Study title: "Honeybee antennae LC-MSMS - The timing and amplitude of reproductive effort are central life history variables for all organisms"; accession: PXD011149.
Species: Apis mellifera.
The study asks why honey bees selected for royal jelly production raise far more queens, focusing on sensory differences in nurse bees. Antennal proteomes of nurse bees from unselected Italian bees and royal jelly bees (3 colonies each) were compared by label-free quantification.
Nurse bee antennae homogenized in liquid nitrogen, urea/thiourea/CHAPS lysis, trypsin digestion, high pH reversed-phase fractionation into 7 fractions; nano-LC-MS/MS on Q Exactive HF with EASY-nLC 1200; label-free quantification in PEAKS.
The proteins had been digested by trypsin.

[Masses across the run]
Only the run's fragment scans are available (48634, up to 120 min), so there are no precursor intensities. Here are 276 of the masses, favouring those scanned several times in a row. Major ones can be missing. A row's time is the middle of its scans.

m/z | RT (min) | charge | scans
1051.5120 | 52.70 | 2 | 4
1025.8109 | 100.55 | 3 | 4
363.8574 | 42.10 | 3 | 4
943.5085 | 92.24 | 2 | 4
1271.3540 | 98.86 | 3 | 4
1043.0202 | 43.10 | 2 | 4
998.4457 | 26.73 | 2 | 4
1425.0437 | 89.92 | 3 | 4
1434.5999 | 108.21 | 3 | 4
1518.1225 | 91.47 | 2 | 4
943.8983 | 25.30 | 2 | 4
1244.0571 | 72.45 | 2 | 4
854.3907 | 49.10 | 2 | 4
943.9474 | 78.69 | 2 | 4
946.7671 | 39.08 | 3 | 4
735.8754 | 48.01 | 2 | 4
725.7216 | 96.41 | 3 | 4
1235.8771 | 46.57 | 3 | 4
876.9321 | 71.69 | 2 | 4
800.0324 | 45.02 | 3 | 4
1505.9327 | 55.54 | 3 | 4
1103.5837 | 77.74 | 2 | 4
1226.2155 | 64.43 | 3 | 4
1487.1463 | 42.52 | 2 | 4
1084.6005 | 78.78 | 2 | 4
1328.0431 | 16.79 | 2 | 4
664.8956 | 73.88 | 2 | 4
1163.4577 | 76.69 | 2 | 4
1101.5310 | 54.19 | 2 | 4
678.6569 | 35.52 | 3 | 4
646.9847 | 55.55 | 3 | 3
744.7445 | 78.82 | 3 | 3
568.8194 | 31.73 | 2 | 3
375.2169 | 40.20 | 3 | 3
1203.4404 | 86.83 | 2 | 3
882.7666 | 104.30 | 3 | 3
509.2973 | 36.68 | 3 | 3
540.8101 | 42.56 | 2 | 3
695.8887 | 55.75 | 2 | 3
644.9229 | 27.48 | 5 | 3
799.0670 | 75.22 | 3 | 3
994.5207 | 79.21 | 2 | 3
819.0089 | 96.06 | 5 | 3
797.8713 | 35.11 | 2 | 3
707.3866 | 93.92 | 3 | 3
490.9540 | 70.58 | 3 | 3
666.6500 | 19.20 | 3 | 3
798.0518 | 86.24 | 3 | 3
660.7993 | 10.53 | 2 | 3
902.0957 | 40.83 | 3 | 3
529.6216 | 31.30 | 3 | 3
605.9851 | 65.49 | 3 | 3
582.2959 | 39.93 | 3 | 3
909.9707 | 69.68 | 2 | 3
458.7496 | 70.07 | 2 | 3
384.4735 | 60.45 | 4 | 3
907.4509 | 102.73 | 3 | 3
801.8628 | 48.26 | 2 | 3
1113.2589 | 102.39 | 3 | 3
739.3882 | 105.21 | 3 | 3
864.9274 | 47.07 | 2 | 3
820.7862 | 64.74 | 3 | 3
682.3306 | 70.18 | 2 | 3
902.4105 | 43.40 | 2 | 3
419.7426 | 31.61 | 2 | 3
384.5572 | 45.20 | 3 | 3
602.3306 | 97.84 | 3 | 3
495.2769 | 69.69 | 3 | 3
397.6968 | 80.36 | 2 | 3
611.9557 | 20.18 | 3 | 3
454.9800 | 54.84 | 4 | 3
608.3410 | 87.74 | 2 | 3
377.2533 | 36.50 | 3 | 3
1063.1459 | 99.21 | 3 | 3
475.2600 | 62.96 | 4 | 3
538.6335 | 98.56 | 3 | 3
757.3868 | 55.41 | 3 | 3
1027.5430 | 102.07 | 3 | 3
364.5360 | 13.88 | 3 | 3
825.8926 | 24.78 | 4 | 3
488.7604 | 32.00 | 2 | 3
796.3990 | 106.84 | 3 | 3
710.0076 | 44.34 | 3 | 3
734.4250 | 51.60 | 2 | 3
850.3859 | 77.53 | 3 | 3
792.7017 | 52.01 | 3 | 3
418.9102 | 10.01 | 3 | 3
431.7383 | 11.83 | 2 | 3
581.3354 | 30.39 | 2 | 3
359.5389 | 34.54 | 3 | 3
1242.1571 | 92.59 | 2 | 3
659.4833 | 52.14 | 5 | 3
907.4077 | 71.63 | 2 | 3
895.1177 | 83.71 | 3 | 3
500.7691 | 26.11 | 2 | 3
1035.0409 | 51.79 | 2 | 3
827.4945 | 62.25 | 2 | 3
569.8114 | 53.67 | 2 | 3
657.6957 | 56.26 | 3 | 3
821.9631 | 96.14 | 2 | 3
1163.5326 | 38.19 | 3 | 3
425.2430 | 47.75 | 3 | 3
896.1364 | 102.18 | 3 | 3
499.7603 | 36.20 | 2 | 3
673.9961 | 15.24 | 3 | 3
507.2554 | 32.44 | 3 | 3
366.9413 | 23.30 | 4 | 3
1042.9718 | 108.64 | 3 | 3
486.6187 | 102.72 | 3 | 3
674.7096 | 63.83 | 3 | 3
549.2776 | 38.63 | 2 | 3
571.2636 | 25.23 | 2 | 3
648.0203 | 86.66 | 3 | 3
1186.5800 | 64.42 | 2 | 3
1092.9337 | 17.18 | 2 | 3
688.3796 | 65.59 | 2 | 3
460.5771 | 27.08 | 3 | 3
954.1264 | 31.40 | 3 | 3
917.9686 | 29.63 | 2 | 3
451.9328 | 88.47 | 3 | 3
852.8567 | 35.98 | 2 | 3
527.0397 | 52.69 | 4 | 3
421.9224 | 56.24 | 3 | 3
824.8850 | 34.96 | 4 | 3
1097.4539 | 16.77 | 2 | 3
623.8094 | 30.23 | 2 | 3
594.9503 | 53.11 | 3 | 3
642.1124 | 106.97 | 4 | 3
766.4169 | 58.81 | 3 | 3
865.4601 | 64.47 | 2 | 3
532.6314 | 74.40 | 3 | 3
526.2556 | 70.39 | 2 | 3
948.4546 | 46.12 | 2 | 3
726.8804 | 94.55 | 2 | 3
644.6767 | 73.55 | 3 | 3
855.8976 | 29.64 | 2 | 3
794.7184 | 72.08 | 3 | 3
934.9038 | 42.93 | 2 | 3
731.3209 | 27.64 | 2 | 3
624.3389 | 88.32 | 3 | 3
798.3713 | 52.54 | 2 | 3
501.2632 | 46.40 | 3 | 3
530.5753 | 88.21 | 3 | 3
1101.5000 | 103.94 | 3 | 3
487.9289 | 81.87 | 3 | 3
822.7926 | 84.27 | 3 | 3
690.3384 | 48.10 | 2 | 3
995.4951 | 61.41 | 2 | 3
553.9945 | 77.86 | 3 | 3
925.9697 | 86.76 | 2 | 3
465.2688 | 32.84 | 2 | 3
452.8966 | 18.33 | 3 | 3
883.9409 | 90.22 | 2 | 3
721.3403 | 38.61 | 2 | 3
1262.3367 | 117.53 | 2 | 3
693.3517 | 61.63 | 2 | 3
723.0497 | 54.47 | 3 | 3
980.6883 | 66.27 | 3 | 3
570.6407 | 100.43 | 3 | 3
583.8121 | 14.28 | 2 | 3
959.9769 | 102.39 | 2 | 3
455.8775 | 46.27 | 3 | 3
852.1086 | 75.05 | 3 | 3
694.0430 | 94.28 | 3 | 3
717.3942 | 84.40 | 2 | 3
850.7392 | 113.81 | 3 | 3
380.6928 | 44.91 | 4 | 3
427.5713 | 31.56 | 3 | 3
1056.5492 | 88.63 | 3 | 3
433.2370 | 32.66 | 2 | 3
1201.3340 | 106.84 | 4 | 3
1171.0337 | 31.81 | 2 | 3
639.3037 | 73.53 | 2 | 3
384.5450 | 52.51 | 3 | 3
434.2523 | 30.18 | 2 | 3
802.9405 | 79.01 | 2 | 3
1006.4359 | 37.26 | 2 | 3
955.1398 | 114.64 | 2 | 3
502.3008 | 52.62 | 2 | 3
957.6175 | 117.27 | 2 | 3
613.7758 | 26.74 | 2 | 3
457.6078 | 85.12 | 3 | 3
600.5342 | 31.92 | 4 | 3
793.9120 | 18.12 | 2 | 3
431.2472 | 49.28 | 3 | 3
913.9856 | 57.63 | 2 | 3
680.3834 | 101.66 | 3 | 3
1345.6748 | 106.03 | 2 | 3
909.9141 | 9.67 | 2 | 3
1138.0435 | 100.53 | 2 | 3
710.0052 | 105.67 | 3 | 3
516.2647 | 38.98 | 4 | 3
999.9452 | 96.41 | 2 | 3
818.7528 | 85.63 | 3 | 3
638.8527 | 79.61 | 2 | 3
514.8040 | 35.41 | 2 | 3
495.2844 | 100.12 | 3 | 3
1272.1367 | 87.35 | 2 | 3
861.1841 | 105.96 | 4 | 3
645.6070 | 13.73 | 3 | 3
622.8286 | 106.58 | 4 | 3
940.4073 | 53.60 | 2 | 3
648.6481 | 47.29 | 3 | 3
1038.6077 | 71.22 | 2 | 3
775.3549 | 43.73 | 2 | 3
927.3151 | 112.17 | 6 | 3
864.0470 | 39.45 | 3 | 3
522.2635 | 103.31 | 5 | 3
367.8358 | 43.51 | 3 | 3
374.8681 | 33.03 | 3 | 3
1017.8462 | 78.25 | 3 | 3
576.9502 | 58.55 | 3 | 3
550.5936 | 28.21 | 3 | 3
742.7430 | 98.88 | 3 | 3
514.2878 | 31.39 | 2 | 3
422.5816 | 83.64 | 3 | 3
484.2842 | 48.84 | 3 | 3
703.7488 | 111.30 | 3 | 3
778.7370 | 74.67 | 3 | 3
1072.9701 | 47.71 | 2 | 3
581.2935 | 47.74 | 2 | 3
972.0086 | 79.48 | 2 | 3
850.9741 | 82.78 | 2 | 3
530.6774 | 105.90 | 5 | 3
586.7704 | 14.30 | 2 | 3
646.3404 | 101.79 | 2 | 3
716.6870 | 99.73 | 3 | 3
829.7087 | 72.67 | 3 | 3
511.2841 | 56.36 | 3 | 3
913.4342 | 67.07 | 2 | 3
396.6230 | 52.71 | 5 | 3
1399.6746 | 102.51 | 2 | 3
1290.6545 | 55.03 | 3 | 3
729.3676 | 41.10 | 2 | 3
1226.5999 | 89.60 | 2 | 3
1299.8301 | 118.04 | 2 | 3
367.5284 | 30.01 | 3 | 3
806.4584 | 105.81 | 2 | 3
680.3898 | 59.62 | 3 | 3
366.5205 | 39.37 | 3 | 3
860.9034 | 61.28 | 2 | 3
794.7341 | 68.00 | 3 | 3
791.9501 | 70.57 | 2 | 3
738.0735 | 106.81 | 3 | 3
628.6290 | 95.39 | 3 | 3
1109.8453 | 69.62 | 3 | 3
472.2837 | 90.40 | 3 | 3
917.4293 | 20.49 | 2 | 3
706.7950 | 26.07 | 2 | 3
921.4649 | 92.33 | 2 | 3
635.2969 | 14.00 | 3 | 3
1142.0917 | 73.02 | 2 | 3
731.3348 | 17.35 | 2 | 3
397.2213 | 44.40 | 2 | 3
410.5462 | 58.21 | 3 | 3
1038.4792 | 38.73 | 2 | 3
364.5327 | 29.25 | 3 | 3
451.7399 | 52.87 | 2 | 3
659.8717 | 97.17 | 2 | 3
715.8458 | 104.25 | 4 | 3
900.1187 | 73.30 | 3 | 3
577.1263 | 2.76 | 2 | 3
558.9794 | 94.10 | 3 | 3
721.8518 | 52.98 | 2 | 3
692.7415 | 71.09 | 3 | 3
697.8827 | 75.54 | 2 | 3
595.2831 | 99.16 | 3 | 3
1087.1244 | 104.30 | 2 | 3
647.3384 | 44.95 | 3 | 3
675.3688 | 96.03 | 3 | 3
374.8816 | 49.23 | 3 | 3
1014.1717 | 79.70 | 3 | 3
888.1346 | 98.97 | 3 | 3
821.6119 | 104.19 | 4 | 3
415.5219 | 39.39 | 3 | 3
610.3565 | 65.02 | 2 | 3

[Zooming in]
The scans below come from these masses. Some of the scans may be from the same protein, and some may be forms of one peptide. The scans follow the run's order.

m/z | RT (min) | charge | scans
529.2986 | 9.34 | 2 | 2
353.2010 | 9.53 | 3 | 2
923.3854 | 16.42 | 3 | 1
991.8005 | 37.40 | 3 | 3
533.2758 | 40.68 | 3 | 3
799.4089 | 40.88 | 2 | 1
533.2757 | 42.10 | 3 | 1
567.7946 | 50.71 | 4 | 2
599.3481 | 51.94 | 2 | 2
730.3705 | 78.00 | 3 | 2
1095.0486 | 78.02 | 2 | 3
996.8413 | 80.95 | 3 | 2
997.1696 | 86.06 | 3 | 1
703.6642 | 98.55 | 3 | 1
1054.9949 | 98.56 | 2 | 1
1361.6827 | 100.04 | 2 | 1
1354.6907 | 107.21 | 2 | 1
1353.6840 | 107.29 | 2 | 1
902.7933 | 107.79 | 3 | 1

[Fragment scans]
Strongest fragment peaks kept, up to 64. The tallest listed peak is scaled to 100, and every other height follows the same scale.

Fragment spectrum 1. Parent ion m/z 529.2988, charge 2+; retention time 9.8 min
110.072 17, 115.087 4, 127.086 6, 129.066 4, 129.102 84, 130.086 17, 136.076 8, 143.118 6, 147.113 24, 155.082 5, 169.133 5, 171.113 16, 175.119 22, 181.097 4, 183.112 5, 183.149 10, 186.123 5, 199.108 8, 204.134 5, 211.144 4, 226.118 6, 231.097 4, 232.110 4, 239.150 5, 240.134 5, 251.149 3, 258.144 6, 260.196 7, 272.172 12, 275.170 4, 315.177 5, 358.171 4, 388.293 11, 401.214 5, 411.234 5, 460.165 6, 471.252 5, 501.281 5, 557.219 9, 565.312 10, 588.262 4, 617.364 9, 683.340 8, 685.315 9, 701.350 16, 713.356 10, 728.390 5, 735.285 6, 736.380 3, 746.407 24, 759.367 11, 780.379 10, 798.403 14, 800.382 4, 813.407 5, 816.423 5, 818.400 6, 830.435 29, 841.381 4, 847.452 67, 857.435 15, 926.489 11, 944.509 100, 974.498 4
Matched peaks:
| m/z | ion |
|---|---|
| 147.113 | y1 +K |
| 260.196 | y2 +L |
| 388.293 | y3 +K |
| 617.364 | y5 +ND |
| 746.407 | y6 +E |
| 847.452 | y7 +T |
| 944.509 | y8 +P |
| 211.144 | b2 +LP |
| 798.403 | b7 |
| 129.102 | y1-18 |
| 130.086 | y1-17 |
| 728.390 | y6-18 |
| 830.435 | y7-17 |
| 926.489 | y8-18 |
| 780.379 | b7-18 |
| 183.149 | a2 |
| 171.113 | int PT-28 |
| 181.097 | int PT-18 |
| 199.108 | int PT |
| 231.097 | int TE |
| 358.171 | int NDK |
| 460.165 | int TEND |
| 557.219 | int PTEND |
| 685.315 | int PTENDK |
Rank 1: LPTENDKLK
P(correct): 0.99
Alternatives: none found
Source protein: Carboxylic ester hydrolase (408395, A0A7M7TEU3)

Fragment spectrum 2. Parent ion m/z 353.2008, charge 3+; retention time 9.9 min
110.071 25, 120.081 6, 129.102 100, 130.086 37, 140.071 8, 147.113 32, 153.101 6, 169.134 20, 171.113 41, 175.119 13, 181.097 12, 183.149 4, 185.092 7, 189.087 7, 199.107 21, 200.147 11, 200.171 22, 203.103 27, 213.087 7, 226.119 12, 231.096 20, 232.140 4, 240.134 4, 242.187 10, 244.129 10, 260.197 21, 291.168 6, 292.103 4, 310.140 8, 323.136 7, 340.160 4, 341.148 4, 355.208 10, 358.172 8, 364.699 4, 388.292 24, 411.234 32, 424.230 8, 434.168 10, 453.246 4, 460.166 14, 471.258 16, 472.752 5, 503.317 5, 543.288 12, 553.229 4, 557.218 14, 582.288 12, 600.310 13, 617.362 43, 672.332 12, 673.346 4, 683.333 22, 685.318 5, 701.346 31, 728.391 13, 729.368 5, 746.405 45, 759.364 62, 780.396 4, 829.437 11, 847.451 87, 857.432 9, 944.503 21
Same neutral mass as scan 1, at another charge and at about the same time. Shared peaks include that scan's y1, y2, y3, y5, y6, y7 and y8.
Matched peaks:
| m/z | ion |
|---|---|
| 147.113 | y1 +K |
| 260.197 | y2 +L |
| 388.292 | y3 +K |
| 503.317 | y4 +D |
| 617.362 | y5 +N |
| 746.405 | y6 +E |
| 847.451 | y7 +T |
| 424.230 | y7(2+) |
| 944.503 | y8 +P |
| 472.752 | y8(2+) |
| 129.102 | y1-18 |
| 130.086 | y1-17 |
| 242.187 | y2-18 |
| 728.391 | y6-18 |
| 364.699 | y6-18(2+) |
| 829.437 | y7-18 |
| 780.396 | b7-18 |
| 183.149 | a2 |
| 358.172 | int NDK |
| 460.166 | int TEND |
| 471.258 | int NDKL |
| 557.218 | int PTEND |
| 685.318 | int PTENDK |
Rank 1: LPTENDKLK
P(correct): 0.99
Alternatives: none found
Source protein: Carboxylic ester hydrolase (408395, A0A7M7TEU3)

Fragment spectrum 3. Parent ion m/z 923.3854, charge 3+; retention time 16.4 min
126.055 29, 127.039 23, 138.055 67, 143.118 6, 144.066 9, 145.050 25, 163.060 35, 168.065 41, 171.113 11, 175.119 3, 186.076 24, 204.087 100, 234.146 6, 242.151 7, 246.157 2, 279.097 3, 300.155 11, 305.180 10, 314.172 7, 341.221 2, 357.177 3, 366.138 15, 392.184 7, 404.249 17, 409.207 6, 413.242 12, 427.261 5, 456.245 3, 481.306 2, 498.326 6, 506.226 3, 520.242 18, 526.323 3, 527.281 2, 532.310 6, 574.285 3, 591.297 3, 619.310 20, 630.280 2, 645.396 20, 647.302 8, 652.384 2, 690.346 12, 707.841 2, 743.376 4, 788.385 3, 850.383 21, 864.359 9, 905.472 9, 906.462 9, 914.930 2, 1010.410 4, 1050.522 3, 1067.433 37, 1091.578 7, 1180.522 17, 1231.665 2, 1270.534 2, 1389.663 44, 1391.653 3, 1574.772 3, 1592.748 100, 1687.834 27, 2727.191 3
Matched peaks:
| m/z | ion |
|---|---|
| 234.146 | y2 +SK |
| 647.302 | y6 |
| 864.359 | y8 +GC[Carbamidomethyl] |
| 171.113 | b2 +VA |
| 300.155 | b3 +E |
| 413.242 | b4 +L |
| 526.323 | b5 +L |
| 743.376 | b7 +GC[Carbamidomethyl] |
| 630.280 | y6-17 |
| 143.118 | a2 |
| 498.326 | a5 |
| 138.055 | ox HexNAc fragment |
| 144.066 | ox HexNAc fragment |
| 168.065 | ox HexNAc-2H2O |
| 186.076 | ox HexNAc-H2O |
| 204.087 | ox HexNAc |
| 366.138 | ox HexHexNAc |
| 1389.663 | Y0 |
| 1592.748 | Y1 |
| 314.172 | int AEL |
Rank 1: VAELLGC[Carbamidomethyl]PSN[Glycan:HexNAc2Hex6]DSK
P(correct): 0.90
Alternatives: none found
Source protein: Carboxylic ester hydrolase (408395, A0A7M7TEU3)

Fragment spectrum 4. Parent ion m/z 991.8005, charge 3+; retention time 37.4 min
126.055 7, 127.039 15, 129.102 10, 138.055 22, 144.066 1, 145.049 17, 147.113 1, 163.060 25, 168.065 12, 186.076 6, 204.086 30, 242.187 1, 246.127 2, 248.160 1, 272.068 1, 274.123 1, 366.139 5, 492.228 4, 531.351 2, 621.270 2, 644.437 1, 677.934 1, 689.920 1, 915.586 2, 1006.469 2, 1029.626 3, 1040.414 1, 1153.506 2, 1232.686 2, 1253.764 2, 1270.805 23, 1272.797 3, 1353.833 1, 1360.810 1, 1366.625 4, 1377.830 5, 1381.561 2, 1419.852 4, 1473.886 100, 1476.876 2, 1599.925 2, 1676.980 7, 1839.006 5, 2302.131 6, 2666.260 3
Matched peaks:
| m/z | ion |
|---|---|
| 147.113 | y1 +K |
| 531.351 | y5 |
| 644.437 | y6 +L |
| 915.586 | y9 +GTL |
| 1029.626 | y10 +N |
| 242.187 | b2 +IK |
| 129.102 | y1-18 |
| 138.055 | ox HexNAc fragment |
| 144.066 | ox HexNAc fragment |
| 168.065 | ox HexNAc-2H2O |
| 186.076 | ox HexNAc-H2O |
| 204.086 | ox HexNAc |
| 366.139 | ox HexHexNAc |
| 1270.805 | Y0 |
| 1473.886 | Y1 |
| 1676.980 | Y2 |
| 1839.006 | Y3 |
Rank 1: IKN[Glycan:HexNAc2Hex8]GTLLGLTLK
P(correct): 0.90
Alternatives: none found
Source protein: Carboxylic ester hydrolase (408395, A0A7M7TEU3)

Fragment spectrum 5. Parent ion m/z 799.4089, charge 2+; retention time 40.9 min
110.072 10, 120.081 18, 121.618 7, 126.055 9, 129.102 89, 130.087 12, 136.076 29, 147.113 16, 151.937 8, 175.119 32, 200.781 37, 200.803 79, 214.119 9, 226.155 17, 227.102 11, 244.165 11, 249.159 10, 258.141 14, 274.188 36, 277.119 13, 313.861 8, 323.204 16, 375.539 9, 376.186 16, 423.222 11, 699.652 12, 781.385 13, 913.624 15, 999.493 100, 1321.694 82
Matched peaks:
| m/z | ion |
|---|---|
| 175.119 | y1 +R |
| 274.188 | y2 +V |
| 999.493 | y9 |
| 1321.694 | y12 +PPK |
| 277.119 | b2 +FE |
| 214.119 | int AAA |
| 120.081 | immonium F |
Rank 1: FEPPKPAAAWNDVR
P(correct): 0.90
Alternatives: none found
Source protein: Carboxylic ester hydrolase (408395, A0A7M7TEU3)

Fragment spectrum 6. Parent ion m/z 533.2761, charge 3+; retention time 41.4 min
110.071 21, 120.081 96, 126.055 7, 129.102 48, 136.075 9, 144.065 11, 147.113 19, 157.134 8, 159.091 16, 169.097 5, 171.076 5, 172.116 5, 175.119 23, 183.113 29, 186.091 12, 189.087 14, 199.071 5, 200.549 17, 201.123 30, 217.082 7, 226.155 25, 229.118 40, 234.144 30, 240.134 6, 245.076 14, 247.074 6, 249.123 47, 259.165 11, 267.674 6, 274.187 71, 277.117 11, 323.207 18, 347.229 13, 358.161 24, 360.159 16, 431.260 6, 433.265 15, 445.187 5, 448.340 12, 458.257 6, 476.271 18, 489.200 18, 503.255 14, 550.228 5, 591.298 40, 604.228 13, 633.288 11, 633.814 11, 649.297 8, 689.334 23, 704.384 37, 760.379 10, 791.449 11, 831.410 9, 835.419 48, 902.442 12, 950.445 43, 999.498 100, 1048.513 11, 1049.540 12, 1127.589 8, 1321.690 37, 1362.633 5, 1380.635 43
Same neutral mass as scan 5, at another charge and at about the same time. Shared peaks include scan 5's b2, y1, y2, y9 and y12.
Matched peaks:
| m/z | ion |
|---|---|
| 175.119 | y1 +R |
| 274.187 | y2 +V |
| 503.255 | y4 +ND |
| 689.334 | y5 +W |
| 760.379 | y6 +A |
| 831.410 | y7 +A |
| 902.442 | y8 +A |
| 999.498 | y9 +P |
| 1127.589 | y10 +K |
| 1321.690 | y12 +PP |
| 277.117 | b2 +FE |
| 249.123 | a2 |
| 240.134 | int PAA |
| 323.207 | int PPK |
| 120.081 | immonium F |
| 159.091 | immonium W |
Rank 1: FEPPKPAAAWNDVR
P(correct): 0.99
Alternatives: none found
Source protein: Carboxylic ester hydrolase (408395, A0A7M7TEU3)

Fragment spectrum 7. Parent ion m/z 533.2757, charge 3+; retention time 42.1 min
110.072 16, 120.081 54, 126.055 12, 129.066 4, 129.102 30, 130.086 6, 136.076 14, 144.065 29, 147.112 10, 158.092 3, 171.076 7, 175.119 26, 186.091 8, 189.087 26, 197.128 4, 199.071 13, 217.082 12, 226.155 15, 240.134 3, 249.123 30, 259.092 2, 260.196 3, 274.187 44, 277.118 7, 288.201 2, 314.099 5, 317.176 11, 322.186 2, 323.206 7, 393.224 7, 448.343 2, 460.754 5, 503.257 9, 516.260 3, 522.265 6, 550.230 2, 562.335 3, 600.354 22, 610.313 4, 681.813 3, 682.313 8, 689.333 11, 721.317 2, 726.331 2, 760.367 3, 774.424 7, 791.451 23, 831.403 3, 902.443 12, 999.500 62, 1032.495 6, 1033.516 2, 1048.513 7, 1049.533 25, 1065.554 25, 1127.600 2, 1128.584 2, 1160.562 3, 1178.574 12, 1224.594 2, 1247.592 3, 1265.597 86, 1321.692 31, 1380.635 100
Same precursor as scan 6. Recurring here: scan 6's y4, y5, y6, y7, y8, y9, y10 and y12.
Matched peaks:
| m/z | ion |
|---|---|
| 175.119 | y1 +R |
| 274.187 | y2 +V |
| 503.257 | y4 +ND |
| 689.333 | y5 +W |
| 760.367 | y6 +A |
| 831.403 | y7 +A |
| 902.443 | y8 +A |
| 999.500 | y9 +P |
| 1127.600 | y10 +K |
| 1321.692 | y12 +PP |
| 277.118 | b2 +FE |
| 158.092 | y1-17 |
| 249.123 | a2 |
| 240.134 | int PAA |
| 323.206 | int PPK |
| 562.335 | int PPKPAA |
| 120.081 | immonium F |
Rank 1: FEPPKPAAAWNDVR
P(correct): 0.99
Alternatives: none found
Source protein: Carboxylic ester hydrolase (408395, A0A7M7TEU3)
Probably co-isolated: DTDSEEEIREAFR, 3+, precursor 532.91. Ions: b2 217.082, y2 322.186, y3 393.224, y4 522.265, y6 791.451, y8 1049.533, y9 1178.574, y11 1380.635

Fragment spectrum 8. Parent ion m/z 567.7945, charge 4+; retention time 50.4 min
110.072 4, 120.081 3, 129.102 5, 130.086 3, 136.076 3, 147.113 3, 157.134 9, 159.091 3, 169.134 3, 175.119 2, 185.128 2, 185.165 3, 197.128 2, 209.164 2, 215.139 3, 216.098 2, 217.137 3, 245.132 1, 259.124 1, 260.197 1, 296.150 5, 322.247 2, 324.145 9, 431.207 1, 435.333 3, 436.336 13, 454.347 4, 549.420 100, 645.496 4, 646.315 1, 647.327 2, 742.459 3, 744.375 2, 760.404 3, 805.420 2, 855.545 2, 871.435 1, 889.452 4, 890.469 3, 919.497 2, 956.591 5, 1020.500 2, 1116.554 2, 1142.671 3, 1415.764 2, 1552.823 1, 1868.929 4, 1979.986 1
Matched peaks:
| m/z | ion |
|---|---|
| 147.113 | y1 +K |
| 742.459 | y7 |
| 855.545 | y8 +L |
| 956.591 | y9 +T |
| 1142.671 | y10 +W |
| 1415.764 | y12 +C[Carbamidomethyl]L |
| 1552.823 | y13 +H |
| 805.420 | y14(2+) +G |
| 1868.929 | y17 +SGN[Deamidated] |
| 185.128 | b2 +AI |
| 129.102 | y1-18 |
| 130.086 | y1-17 |
| 1979.986 | y18-17 |
| 157.134 | a2 |
| 110.072 | immonium H |
| 159.091 | immonium W |
Rank 1: AISQSGN[Deamidated]GHC[Carbamidomethyl]LWTLTRPGLAK
P(correct): 0.85
Alternatives: none found
Source protein: Carboxylic ester hydrolase (408395, A0A7M7TEU3)

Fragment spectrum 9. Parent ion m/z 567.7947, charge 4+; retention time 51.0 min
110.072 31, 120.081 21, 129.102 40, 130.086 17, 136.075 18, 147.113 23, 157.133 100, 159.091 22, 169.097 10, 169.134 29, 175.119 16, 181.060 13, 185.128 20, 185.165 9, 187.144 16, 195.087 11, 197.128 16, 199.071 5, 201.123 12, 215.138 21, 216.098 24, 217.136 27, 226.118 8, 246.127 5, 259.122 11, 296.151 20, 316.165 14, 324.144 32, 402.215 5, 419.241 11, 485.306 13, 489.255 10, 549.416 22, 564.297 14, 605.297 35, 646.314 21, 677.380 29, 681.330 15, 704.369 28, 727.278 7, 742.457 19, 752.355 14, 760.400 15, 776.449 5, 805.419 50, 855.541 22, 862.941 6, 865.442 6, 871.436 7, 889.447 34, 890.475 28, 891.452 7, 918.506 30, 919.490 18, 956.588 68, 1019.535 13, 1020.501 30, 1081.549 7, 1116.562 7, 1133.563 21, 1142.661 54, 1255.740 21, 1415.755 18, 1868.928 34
Same precursor as scan 8. Recurring here: scan 8's y1, y7, y8, y9, y10, y12, y14(2+) and y17.
Matched peaks:
| m/z | ion |
|---|---|
| 147.113 | y1 +K |
| 485.306 | y5 |
| 742.457 | y7 +TR |
| 855.541 | y8 +L |
| 956.588 | y9 +T |
| 1142.661 | y10 +W |
| 1255.740 | y11 +L |
| 1415.755 | y12 +C[Carbamidomethyl] |
| 805.419 | y14(2+) +GH |
| 862.941 | y15(2+) +N[Deamidated] |
| 891.452 | y16(2+) +G |
| 1868.928 | y17 +S |
| 185.128 | b2 +AI |
| 129.102 | y1-18 |
| 130.086 | y1-17 |
| 201.123 | y2-17 |
| 157.133 | a2 |
| 110.072 | immonium H |
| 159.091 | immonium W |
Rank 1: AISQSGN[Deamidated]GHC[Carbamidomethyl]LWTLTRPGLAK
P(correct): 0.98
Alternatives: none found
Source protein: Carboxylic ester hydrolase (408395, A0A7M7TEU3)

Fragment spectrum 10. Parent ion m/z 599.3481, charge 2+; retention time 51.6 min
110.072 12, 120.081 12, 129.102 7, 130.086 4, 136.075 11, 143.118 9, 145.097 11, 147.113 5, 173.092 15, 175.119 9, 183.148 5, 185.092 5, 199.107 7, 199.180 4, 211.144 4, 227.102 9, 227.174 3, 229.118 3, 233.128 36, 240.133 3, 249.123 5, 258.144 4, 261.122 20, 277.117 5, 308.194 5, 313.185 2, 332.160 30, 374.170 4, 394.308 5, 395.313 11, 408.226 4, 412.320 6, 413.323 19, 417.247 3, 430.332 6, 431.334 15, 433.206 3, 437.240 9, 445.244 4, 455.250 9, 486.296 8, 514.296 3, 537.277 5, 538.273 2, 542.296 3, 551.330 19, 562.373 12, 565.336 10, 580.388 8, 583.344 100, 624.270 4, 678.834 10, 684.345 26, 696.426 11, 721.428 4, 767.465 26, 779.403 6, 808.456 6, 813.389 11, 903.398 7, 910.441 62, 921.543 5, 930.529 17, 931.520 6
Matched peaks:
| m/z | ion |
|---|---|
| 147.113 | y1 +K |
| 486.296 | y4 +PLE |
| 583.344 | y5 +P |
| 696.426 | y6 +L |
| 767.465 | y7 +A |
| 930.529 | y8 +Y |
| 514.296 | y9(2+) +P |
| 129.102 | y1-18 |
| 130.086 | y1-17 |
| 258.144 | y2-18 |
| 565.336 | y5-18 |
| 143.118 | a2 |
| 332.160 | int PYA |
| 437.240 | int PPLE |
| 445.244 | int IPYA |
| 542.296 | int PYALP |
| 136.075 | immonium Y |
Rank 1: GIPYALPPLEK
P(correct): 0.99
Alternatives: none found
Source protein: Carboxylic ester hydrolase (408395, A0A7M7TEU3)
Probably co-isolated: TAIPEFFTNR, 2+, precursor 598.31. Ions: b2 173.092, y1 175.119, y4 537.277, y5 684.345, y6 813.389, y7 910.441

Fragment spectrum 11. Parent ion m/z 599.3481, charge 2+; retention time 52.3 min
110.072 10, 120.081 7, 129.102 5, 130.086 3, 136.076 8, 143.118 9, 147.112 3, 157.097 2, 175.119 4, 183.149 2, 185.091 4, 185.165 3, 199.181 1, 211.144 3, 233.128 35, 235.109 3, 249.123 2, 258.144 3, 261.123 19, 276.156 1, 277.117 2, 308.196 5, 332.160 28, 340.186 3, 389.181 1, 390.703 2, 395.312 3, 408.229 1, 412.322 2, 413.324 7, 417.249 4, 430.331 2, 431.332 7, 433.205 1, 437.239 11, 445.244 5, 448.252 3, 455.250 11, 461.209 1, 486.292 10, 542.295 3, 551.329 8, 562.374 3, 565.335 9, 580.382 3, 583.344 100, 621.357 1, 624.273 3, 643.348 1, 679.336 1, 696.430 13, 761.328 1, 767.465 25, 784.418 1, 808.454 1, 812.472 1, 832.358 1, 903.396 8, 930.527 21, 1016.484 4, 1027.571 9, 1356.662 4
The same precursor as scan 10. Shared peaks include that scan's y1, y4, y5, y6, y7 and y8.
Matched peaks:
| m/z | ion |
|---|---|
| 147.112 | y1 +K |
| 276.156 | y2 +E |
| 486.292 | y4 +PL |
| 583.344 | y5 +P |
| 696.430 | y6 +L |
| 767.465 | y7 +A |
| 930.527 | y8 +Y |
| 1027.571 | y9 +P |
| 129.102 | y1-18 |
| 130.086 | y1-17 |
| 258.144 | y2-18 |
| 565.335 | y5-18 |
| 143.118 | a2 |
| 183.149 | int IP-28 |
| 211.144 | int IP |
| 233.128 | int PY-28 |
| 235.109 | int YA |
| 261.123 | int PY |
| 308.196 | int LPP |
| 332.160 | int PYA |
| 340.186 | int PLE |
| 437.239 | int PPLE |
| 445.244 | int IPYA |
| 542.295 | int PYALP |
| 136.076 | immonium Y |
Rank 1: GIPYALPPLEK
P(correct): 0.99
Alternatives: none found
Source protein: Carboxylic ester hydrolase (408395, A0A7M7TEU3)

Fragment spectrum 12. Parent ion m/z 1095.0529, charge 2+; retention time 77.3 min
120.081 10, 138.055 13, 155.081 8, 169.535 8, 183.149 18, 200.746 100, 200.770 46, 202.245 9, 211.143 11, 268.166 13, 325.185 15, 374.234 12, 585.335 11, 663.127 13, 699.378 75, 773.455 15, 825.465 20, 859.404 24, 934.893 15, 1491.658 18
Matched peaks:
| m/z | ion |
|---|---|
| 699.378 | y7 |
| 859.404 | y8 +C[Carbamidomethyl] |
| 1491.658 | y14 |
| 268.166 | b3 +LGP |
| 585.335 | b6 +LGF |
| 325.185 | int GPLG |
| 120.081 | immonium F |
Rank 1: LGPLGFLSTEDTVC[Carbamidomethyl]PGNNGLK
P(correct): 0.90
Alternatives: none found
Source protein: Carboxylic ester hydrolase (408395, A0A7M7TEU3)

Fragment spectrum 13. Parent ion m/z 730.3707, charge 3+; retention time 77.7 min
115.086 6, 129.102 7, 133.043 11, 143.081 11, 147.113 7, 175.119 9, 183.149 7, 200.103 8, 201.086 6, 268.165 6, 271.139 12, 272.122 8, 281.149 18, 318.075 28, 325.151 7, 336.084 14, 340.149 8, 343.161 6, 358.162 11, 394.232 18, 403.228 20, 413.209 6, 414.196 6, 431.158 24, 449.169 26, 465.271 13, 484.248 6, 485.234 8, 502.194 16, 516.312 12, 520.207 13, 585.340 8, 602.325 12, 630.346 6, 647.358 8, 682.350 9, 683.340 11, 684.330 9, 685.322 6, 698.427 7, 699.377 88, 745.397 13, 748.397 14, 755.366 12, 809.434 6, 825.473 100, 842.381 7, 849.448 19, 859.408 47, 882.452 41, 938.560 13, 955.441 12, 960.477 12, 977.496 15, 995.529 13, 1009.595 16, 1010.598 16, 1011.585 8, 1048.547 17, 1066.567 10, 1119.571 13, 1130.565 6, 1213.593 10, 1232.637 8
Same neutral mass as scan 12, at another charge and at about the same time. Recurring here: that scan's b3, b6, y7 and y8.
Matched peaks:
| m/z | ion |
|---|---|
| 147.113 | y1 +K |
| 602.325 | y6 |
| 699.377 | y7 +P |
| 859.408 | y8 +C[Carbamidomethyl] |
| 268.165 | b3 +LGP |
| 585.340 | b6 +LGF |
| 698.427 | b7 +L |
| 1130.565 | b11 |
| 129.102 | y1-18 |
| 682.350 | y7-17 |
| 842.381 | y8-17 |
| 133.043 | immonium C(cam) |
Rank 1: LGPLGFLSTEDTVC[Carbamidomethyl]PGNNGLK
P(correct): 0.90
Alternatives: none found
Source protein: Carboxylic ester hydrolase (408395, A0A7M7TEU3)

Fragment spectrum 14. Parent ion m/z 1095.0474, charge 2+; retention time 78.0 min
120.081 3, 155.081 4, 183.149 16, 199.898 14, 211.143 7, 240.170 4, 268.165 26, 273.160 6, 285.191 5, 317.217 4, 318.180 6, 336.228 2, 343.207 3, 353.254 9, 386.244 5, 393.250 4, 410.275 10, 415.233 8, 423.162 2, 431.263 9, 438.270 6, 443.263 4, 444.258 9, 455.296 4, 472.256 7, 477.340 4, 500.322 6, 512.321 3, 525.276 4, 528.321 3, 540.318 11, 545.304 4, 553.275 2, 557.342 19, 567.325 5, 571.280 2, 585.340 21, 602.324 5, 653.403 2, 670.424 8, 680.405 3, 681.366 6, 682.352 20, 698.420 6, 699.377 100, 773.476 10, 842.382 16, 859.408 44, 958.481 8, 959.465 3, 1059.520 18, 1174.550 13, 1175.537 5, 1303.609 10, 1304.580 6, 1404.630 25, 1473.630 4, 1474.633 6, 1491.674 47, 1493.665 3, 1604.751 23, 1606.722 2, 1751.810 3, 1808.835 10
Same neutral mass as scan 13, in a different charge state and at about the same time. Recurring here: scan 13's b3, b6, b7, y6, y7 and y8.
Matched peaks:
| m/z | ion |
|---|---|
| 317.217 | y3 +GLK |
| 431.263 | y4 +N |
| 545.304 | y5 +N |
| 602.324 | y6 +G |
| 699.377 | y7 +P |
| 859.408 | y8 +C[Carbamidomethyl] |
| 958.481 | y9 +V |
| 1059.520 | y10 +T |
| 1174.550 | y11 +D |
| 1303.609 | y12 +E |
| 1404.630 | y13 +T |
| 1491.674 | y14 +S |
| 1604.751 | y15 +L |
| 1751.810 | y16 +F |
| 1808.835 | y17 +G |
| 268.165 | b3 +LGP |
| 438.270 | b5 +LG |
| 585.340 | b6 +F |
| 698.420 | b7 +L |
| 682.352 | y7-17 |
| 842.382 | y8-17 |
| 1474.633 | y14-17 |
| 567.325 | b6-18 |
| 680.405 | b7-18 |
| 240.170 | a3 |
| 410.275 | a5 |
| 557.342 | a6 |
| 670.424 | a7 |
| 155.081 | int GP |
| 183.149 | int PL-28 |
| 211.143 | int PL |
| 318.180 | int LGF |
| 415.233 | int PLGF |
| 553.275 | int PGNNGL |
| 120.081 | immonium F |
Rank 1: LGPLGFLSTEDTVC[Carbamidomethyl]PGNNGLK
P(correct): 0.99
Alternatives: none found
Source protein: Carboxylic ester hydrolase (408395, A0A7M7TEU3)

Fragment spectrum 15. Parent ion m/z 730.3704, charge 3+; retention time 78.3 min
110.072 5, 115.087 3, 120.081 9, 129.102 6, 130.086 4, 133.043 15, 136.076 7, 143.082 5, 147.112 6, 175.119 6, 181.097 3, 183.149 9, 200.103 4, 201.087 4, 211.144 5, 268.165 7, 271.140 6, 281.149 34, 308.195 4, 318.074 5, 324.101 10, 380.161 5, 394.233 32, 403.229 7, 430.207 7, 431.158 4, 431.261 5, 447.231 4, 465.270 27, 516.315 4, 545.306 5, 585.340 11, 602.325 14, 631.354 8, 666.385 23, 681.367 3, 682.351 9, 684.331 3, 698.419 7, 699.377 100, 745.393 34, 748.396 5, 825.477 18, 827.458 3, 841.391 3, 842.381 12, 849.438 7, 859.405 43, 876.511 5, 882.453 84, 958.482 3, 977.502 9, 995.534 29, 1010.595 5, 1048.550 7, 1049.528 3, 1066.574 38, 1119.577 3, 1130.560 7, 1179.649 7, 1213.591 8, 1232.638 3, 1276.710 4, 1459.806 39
The same precursor as scan 13. The peaks in common include scan 13's b3, b6, b7, b11, y1, y6, y7 and y8.
Matched peaks:
| m/z | ion |
|---|---|
| 147.112 | y1 +K |
| 431.261 | y4 +NGL |
| 545.306 | y5 +N |
| 602.325 | y6 +G |
| 699.377 | y7 +P |
| 859.405 | y8 +C[Carbamidomethyl] |
| 430.207 | y8(2+) |
| 958.482 | y9 +V |
| 268.165 | b3 +LGP |
| 585.340 | b6 +LGF |
| 698.419 | b7 +L |
| 1130.560 | b11 |
| 129.102 | y1-18 |
| 130.086 | y1-17 |
| 682.351 | y7-17 |
| 842.381 | y8-17 |
| 120.081 | immonium F |
| 133.043 | immonium C(cam) |
Rank 1: LGPLGFLSTEDTVC[Carbamidomethyl]PGNNGLK
P(correct): 0.99
Alternatives: none found
Source protein: Carboxylic ester hydrolase (408395, A0A7M7TEU3)

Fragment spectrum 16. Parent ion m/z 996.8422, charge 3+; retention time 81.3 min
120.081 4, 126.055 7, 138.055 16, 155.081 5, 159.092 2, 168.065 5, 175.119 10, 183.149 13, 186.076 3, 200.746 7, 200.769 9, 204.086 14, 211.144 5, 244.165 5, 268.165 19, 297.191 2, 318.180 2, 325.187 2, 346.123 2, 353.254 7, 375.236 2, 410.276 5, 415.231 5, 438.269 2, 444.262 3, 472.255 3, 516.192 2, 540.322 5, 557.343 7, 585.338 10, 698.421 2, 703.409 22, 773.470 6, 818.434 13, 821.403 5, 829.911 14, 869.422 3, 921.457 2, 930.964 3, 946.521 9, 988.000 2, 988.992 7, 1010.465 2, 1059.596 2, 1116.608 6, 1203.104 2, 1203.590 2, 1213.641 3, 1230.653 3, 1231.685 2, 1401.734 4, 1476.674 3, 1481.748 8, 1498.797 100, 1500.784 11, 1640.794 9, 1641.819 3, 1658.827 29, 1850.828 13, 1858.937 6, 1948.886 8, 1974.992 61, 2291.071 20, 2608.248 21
Relative to scan 12, this peptide measures about 799.41 Da heavier. Shared peaks include that scan's b3 and b6. Shifted by that mass: scan 12's y7 to 1498.797 (y14 here), y8 to 1658.827 (y15 here), y14 to 2291.071 (y21 here).
Matched peaks:
| m/z | ion |
|---|---|
| 175.119 | y1 +R |
| 375.236 | y3 +SI |
| 703.409 | y6 +QSL |
| 818.434 | y7 +D |
| 946.521 | y8 +K |
| 1059.596 | y9 +L |
| 1401.734 | y13 |
| 1498.797 | y14 +P |
| 1658.827 | y15 +C[Carbamidomethyl] |
| 829.911 | y15(2+) |
| 1858.937 | y17 +TV |
| 2291.071 | y21 |
| 2608.248 | y24 +GFL |
| 268.165 | b3 +LGP |
| 438.269 | b5 +LG |
| 585.338 | b6 +F |
| 698.421 | b7 +L |
| 557.343 | y5-18 |
| 1213.641 | y11-17 |
| 1481.748 | y14-17 |
| 1640.794 | y15-18 |
| 1641.819 | y15-17 |
| 821.403 | y15-17(2+) |
| 921.457 | y17-17(2+) |
| 410.276 | a5 |
| 155.081 | int GP |
| 183.149 | int PL-28 |
| 211.144 | int PL |
| 318.180 | int LGF |
| 325.187 | int GPLG |
| 346.123 | int TED |
| 415.231 | int PLGF |
| 120.081 | immonium F |
Rank 1: LGPLGFLSTEDTVC[Carbamidomethyl]PGNNGLKDQSLSIR
P(correct): 0.99
Alternatives: none found
Source protein: Carboxylic ester hydrolase (408395, A0A7M7TEU3)

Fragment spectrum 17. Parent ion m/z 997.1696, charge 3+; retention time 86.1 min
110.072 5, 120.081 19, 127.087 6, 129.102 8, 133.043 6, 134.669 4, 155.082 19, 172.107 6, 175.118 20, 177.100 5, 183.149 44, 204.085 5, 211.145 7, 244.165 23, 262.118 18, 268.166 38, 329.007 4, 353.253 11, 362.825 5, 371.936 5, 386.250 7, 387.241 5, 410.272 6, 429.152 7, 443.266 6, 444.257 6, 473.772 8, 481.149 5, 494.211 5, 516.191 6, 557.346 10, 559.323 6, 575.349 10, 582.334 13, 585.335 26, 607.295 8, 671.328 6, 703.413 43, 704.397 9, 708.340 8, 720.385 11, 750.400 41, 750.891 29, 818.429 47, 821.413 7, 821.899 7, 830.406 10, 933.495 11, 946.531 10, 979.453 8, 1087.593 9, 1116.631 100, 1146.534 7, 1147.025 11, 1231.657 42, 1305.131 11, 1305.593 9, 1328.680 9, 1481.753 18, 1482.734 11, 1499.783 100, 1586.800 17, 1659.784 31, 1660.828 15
Compared with scan 16, this peptide measures about 0.98 Da heavier. Shared peaks include scan 16's b3, b6, y1, y6, y7 and y8. Shifted by that mass, divided by the ion's charge: scan 16's y14 to 1499.783, y15 to 1659.784, y15(2+) to 830.406.
Matched peaks:
| m/z | ion |
|---|---|
| 175.118 | y1 +R |
| 575.349 | y5 |
| 703.413 | y6 +Q |
| 818.429 | y7 +D |
| 946.531 | y8 +K |
| 473.772 | y8(2+) |
| 1116.631 | y10 +GL |
| 1231.657 | y11 +N[Deamidated] |
| 1499.783 | y14 +PGN |
| 750.400 | y14(2+) |
| 1659.784 | y15 +C[Carbamidomethyl] |
| 830.406 | y15(2+) |
| 1146.534 | y21(2+) |
| 1305.131 | y24(2+) +GFL |
| 268.166 | b3 +LGP |
| 585.335 | b6 +LGF |
| 557.346 | y5-18 |
| 1328.680 | y12-17 |
| 1481.753 | y14-18 |
| 1482.734 | y14-17 |
| 821.413 | y15-18(2+) |
| 821.899 | y15-17(2+) |
| 979.453 | y18-17(2+) |
| 127.087 | int GP-28 |
| 155.082 | int GP |
| 183.149 | int PL-28 |
| 211.145 | int PL |
| 429.152 | int C[Carbamidomethyl]PGN |
| 120.081 | immonium F |
| 133.043 | immonium C(cam) |
Rank 1: LGPLGFLSTEDTVC[Carbamidomethyl]PGNN[Deamidated]GLKDQSLSIR
P(correct): 0.90
Alternatives: none found
Source protein: Carboxylic ester hydrolase (408395, A0A7M7TEU3)

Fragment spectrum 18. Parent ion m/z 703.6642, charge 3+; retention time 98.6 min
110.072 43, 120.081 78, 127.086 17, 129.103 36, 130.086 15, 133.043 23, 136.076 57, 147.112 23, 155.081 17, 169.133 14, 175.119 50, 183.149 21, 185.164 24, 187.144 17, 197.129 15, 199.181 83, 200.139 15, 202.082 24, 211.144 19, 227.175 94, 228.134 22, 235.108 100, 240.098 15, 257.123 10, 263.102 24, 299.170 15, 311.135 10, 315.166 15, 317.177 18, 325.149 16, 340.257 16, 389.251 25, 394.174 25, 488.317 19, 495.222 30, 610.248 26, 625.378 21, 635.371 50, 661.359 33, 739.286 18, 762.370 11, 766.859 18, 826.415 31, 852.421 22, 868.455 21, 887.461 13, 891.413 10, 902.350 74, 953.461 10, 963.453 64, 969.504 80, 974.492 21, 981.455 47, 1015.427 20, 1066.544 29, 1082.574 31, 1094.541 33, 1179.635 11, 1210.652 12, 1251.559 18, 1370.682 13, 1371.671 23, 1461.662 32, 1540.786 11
Matched peaks: nothing assigned
Rank 1: no peptide assigned

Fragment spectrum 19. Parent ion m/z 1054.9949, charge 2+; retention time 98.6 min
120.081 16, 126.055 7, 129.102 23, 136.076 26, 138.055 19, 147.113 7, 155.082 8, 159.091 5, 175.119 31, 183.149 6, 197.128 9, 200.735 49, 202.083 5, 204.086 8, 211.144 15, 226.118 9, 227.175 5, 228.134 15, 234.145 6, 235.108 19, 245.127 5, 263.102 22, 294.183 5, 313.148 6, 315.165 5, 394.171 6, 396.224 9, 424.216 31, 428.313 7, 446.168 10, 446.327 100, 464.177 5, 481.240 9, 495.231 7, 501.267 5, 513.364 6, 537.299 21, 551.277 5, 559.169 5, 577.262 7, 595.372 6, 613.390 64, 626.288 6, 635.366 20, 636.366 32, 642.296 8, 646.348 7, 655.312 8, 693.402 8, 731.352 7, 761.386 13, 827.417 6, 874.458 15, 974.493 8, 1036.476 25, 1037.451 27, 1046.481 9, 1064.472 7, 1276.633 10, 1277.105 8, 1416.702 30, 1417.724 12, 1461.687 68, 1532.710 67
Matched peaks:
| m/z | ion |
|---|---|
| 147.113 | y1 +K |
| 234.145 | y2 +S |
| 394.171 | y3 +C[Carbamidomethyl] |
| 495.231 | y4 +T |
| 626.288 | y10(2+) |
| 1461.687 | y12 +PI |
| 731.352 | y12(2+) |
| 1532.710 | y13 +A |
| 263.102 | b2 +DF |
| 464.177 | b4 +SN |
| 577.262 | b5 +I |
| 129.102 | y1-18 |
| 446.168 | b4-18 |
| 235.108 | a2 |
| 1046.481 | p-17(2+) |
| 315.165 | int SNI |
| 396.224 | int NIAP |
| 120.081 | immonium F |
| 136.076 | immonium Y |
Rank 1: DFSNIAPITLLYEDTC[Carbamidomethyl]SK, carrying a sodium ion in place of a proton (+21.982 Da) at an undetermined site
P(correct): 0.90
Alternatives: none found
Source protein: Carboxylic ester hydrolase (408395, A0A7M7TEU3)

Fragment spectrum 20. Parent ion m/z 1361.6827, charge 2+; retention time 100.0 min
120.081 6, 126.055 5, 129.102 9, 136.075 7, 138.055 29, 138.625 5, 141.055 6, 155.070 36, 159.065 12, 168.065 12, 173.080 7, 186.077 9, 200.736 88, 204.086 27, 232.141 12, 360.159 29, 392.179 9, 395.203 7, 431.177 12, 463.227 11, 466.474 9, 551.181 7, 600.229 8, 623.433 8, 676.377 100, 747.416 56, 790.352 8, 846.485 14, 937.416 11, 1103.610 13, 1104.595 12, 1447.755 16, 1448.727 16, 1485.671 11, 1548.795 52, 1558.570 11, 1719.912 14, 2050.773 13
Matched peaks:
| m/z | ion |
|---|---|
| 232.141 | y2 +GR |
| 395.203 | y3 +Y |
| 676.377 | y6 +PAL |
| 747.416 | y7 +A |
| 846.485 | y8 +V |
| 1447.755 | y14 |
| 1548.795 | y15 +T |
| 360.159 | b3 +MLD |
| 431.177 | int PWM[Oxidation] |
| 136.075 | immonium Y |
Rank 1: MLDIPWM[Oxidation]TGITSQEGSLVAPALYGR
P(correct): 0.90
Alternatives: none found
Source protein: Carboxylic ester hydrolase (408395, A0A7M7TEU3)

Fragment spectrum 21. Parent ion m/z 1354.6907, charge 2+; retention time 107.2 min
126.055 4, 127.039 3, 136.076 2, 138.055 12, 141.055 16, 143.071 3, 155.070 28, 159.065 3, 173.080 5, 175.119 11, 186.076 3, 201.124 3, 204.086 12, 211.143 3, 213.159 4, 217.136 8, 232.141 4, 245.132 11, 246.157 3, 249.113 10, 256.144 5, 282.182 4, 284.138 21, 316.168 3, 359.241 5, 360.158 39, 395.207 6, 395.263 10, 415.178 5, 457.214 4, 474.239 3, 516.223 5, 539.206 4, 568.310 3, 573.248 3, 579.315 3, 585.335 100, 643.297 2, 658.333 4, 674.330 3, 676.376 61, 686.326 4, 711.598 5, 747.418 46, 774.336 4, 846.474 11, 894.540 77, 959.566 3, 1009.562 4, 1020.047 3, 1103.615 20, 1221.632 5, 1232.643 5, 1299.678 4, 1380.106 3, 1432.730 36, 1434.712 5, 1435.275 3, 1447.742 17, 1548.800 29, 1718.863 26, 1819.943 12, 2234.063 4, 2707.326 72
Matched peaks:
| m/z | ion |
|---|---|
| 175.119 | y1 +R |
| 232.141 | y2 +G |
| 395.207 | y3 +Y |
| 579.315 | y5 +AL |
| 676.376 | y6 +P |
| 747.418 | y7 +A |
| 846.474 | y8 +V |
| 959.566 | y9 +L |
| 1103.615 | y11 +GS |
| 1232.643 | y12 +E |
| 1447.742 | y14 +SQ |
| 1548.800 | y15 +T |
| 1819.943 | y18 +TGI |
| 245.132 | b2 +ML |
| 360.158 | b3 +D |
| 217.136 | a2 |
| 282.182 | int PAL |
| 415.178 | int PWM |
| 516.223 | int PWMT |
| 573.248 | int PWMTG |
| 136.076 | immonium Y |
Rank 1: MLDIPWMTGITSQEGSLVAPALYGR picked at isotope +2
P(correct): 0.99
Alternatives: none found
Source protein: Carboxylic ester hydrolase (408395, A0A7M7TEU3)

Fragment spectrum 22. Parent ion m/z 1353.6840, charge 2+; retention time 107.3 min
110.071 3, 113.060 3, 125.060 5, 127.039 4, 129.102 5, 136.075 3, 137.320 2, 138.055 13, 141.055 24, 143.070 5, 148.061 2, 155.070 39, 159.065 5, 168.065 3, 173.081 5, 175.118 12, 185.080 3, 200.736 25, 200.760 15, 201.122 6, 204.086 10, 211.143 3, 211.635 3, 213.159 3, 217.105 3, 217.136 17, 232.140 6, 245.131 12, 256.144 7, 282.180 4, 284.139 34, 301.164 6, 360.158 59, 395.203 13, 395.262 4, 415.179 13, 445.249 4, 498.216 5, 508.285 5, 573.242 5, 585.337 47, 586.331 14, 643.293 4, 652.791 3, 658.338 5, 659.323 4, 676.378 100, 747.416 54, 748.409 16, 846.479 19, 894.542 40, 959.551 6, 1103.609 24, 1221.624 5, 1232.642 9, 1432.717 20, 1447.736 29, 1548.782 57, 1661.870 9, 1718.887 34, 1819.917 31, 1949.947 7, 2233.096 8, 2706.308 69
Relative to scan 20, the neutral mass is about 16.00 Da lighter. The peaks in common include that scan's b3, y2, y3, y6, y7, y8, y14 and y15.
Matched peaks:
| m/z | ion |
|---|---|
| 175.118 | y1 +R |
| 232.140 | y2 +G |
| 395.203 | y3 +Y |
| 508.285 | y4 +L |
| 676.378 | y6 +PA |
| 747.416 | y7 +A |
| 846.479 | y8 +V |
| 959.551 | y9 +L |
| 1103.609 | y11 +GS |
| 1232.642 | y12 +E |
| 1447.736 | y14 +SQ |
| 1548.782 | y15 +T |
| 1661.870 | y16 +I |
| 1718.887 | y17 +G |
| 1819.917 | y18 +T |
| 245.131 | b2 +ML |
| 360.158 | b3 +D |
| 217.136 | a2 |
| 201.122 | int SL |
| 211.143 | int IP |
| 213.159 | int LV |
| 256.144 | int PW-28 |
| 282.180 | int PAL |
| 284.139 | int PW |
| 415.179 | int PWM |
| 573.242 | int PWMTG |
| 136.075 | immonium Y |
Rank 1: MLDIPWMTGITSQEGSLVAPALYGR
P(correct): 0.99
Alternatives: none found
Source protein: Carboxylic ester hydrolase (408395, A0A7M7TEU3)

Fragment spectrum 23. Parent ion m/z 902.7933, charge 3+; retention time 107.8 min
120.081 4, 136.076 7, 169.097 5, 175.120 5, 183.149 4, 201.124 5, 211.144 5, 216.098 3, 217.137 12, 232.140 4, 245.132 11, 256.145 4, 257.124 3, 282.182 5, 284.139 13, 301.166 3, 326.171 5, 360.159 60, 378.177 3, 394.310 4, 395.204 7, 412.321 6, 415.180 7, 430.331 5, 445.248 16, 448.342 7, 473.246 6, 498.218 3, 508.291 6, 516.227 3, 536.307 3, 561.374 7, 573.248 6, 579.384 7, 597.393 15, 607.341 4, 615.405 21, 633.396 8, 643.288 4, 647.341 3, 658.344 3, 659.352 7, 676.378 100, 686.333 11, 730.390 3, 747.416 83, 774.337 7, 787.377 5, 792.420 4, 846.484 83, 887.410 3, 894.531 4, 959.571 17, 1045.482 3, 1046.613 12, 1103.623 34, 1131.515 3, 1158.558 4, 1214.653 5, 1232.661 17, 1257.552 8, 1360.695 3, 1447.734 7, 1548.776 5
Same neutral mass as scan 22, at another charge and at about the same time. Shared peaks include that scan's y6, y7, y8, y9, y11, y12, y14 and y15.
Matched peaks:
| m/z | ion |
|---|---|
| 175.120 | y1 +R |
| 232.140 | y2 +G |
| 395.204 | y3 +Y |
| 508.291 | y4 +L |
| 676.378 | y6 +PA |
| 747.416 | y7 +A |
| 846.484 | y8 +V |
| 959.571 | y9 +L |
| 1046.613 | y10 +S |
| 1103.623 | y11 +G |
| 1232.661 | y12 +E |
| 1447.734 | y14 +SQ |
| 1548.776 | y15 +T |
| 245.132 | b2 +ML |
| 360.159 | b3 +D |
| 473.246 | b4 +I |
| 887.410 | b7 +PWM |
| 1045.482 | b9 +TG |
| 1158.558 | b10 +I |
| 378.177 | y3-17 |
| 659.352 | y6-17 |
| 730.390 | y7-17 |
| 1214.653 | y12-18 |
| 217.137 | a2 |
| 445.248 | a4 |
| 169.097 | int AP |
| 183.149 | int IP-28 |
| 201.124 | int SL |
| 211.144 | int IP |
| 216.098 | int SQ |
| 256.145 | int PW-28 |
| 282.182 | int PAL |
| 284.139 | int PW |
| 326.171 | int DIP |
| 415.180 | int PWM |
| 516.227 | int PWMT |
| 573.248 | int PWMTG |
| 686.333 | int PWMTGI |
| 136.076 | immonium Y |
Rank 1: MLDIPWMTGITSQEGSLVAPALYGR
P(correct): 0.99
Alternatives: none found
Source protein: Carboxylic ester hydrolase (408395, A0A7M7TEU3)

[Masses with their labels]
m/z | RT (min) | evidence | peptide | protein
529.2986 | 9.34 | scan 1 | LPTENDKLK | Carboxylic ester hydrolase (A0A7M7TEU3)
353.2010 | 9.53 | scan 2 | LPTENDKLK | Carboxylic ester hydrolase (A0A7M7TEU3)
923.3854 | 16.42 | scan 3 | VAELLGC[Carbamidomethyl]PSN[Glycan:HexNAc2Hex6]DSK | Carboxylic ester hydrolase (A0A7M7TEU3)
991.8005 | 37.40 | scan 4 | IKN[Glycan:HexNAc2Hex8]GTLLGLTLK | Carboxylic ester hydrolase (A0A7M7TEU3)
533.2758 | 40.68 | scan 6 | FEPPKPAAAWNDVR | Carboxylic ester hydrolase (A0A7M7TEU3)
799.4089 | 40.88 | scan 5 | FEPPKPAAAWNDVR | Carboxylic ester hydrolase (A0A7M7TEU3)
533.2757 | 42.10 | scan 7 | FEPPKPAAAWNDVR | Carboxylic ester hydrolase (A0A7M7TEU3)
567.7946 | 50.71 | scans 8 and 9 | AISQSGN[Deamidated]GHC[Carbamidomethyl]LWTLTRPGLAK | Carboxylic ester hydrolase (A0A7M7TEU3)
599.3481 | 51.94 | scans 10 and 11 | GIPYALPPLEK | Carboxylic ester hydrolase (A0A7M7TEU3)
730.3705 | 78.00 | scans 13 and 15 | LGPLGFLSTEDTVC[Carbamidomethyl]PGNNGLK | Carboxylic ester hydrolase (A0A7M7TEU3)
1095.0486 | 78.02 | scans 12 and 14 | LGPLGFLSTEDTVC[Carbamidomethyl]PGNNGLK | Carboxylic ester hydrolase (A0A7M7TEU3)
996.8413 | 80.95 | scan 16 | LGPLGFLSTEDTVC[Carbamidomethyl]PGNNGLKDQSLSIR | Carboxylic ester hydrolase (A0A7M7TEU3)
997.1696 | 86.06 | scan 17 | LGPLGFLSTEDTVC[Carbamidomethyl]PGNN[Deamidated]GLKDQSLSIR | Carboxylic ester hydrolase (A0A7M7TEU3)
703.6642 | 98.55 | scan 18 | not assigned | -
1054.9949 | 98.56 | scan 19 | DFSNIAPITLLYEDTC[Carbamidomethyl]SK and a sodium ion in place of a proton (+21.982 Da), position not fixed by the fragments | Carboxylic ester hydrolase (A0A7M7TEU3)
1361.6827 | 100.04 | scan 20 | MLDIPWM[Oxidation]TGITSQEGSLVAPALYGR | Carboxylic ester hydrolase (A0A7M7TEU3)
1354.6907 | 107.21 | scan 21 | MLDIPWMTGITSQEGSLVAPALYGR picked at isotope +2 | Carboxylic ester hydrolase (A0A7M7TEU3)
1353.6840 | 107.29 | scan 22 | MLDIPWMTGITSQEGSLVAPALYGR | Carboxylic ester hydrolase (A0A7M7TEU3)
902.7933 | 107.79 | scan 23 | MLDIPWMTGITSQEGSLVAPALYGR | Carboxylic ester hydrolase (A0A7M7TEU3)

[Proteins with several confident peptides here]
- Scans 1, 2, 3, 4, 5, 6, 7, 8, 9, 10, 11, 12, 13, 14, 15, 16, 17, 19, 20, 21, 22 and 23: 10 peptides of Carboxylic ester hydrolase (408395, A0A7M7TEU3). These scans cover residues 31-42, 54-64, 67-80, 117-125, 168-195, 239-259, 265-277, 335-359 and 371-388 of its 582 residues.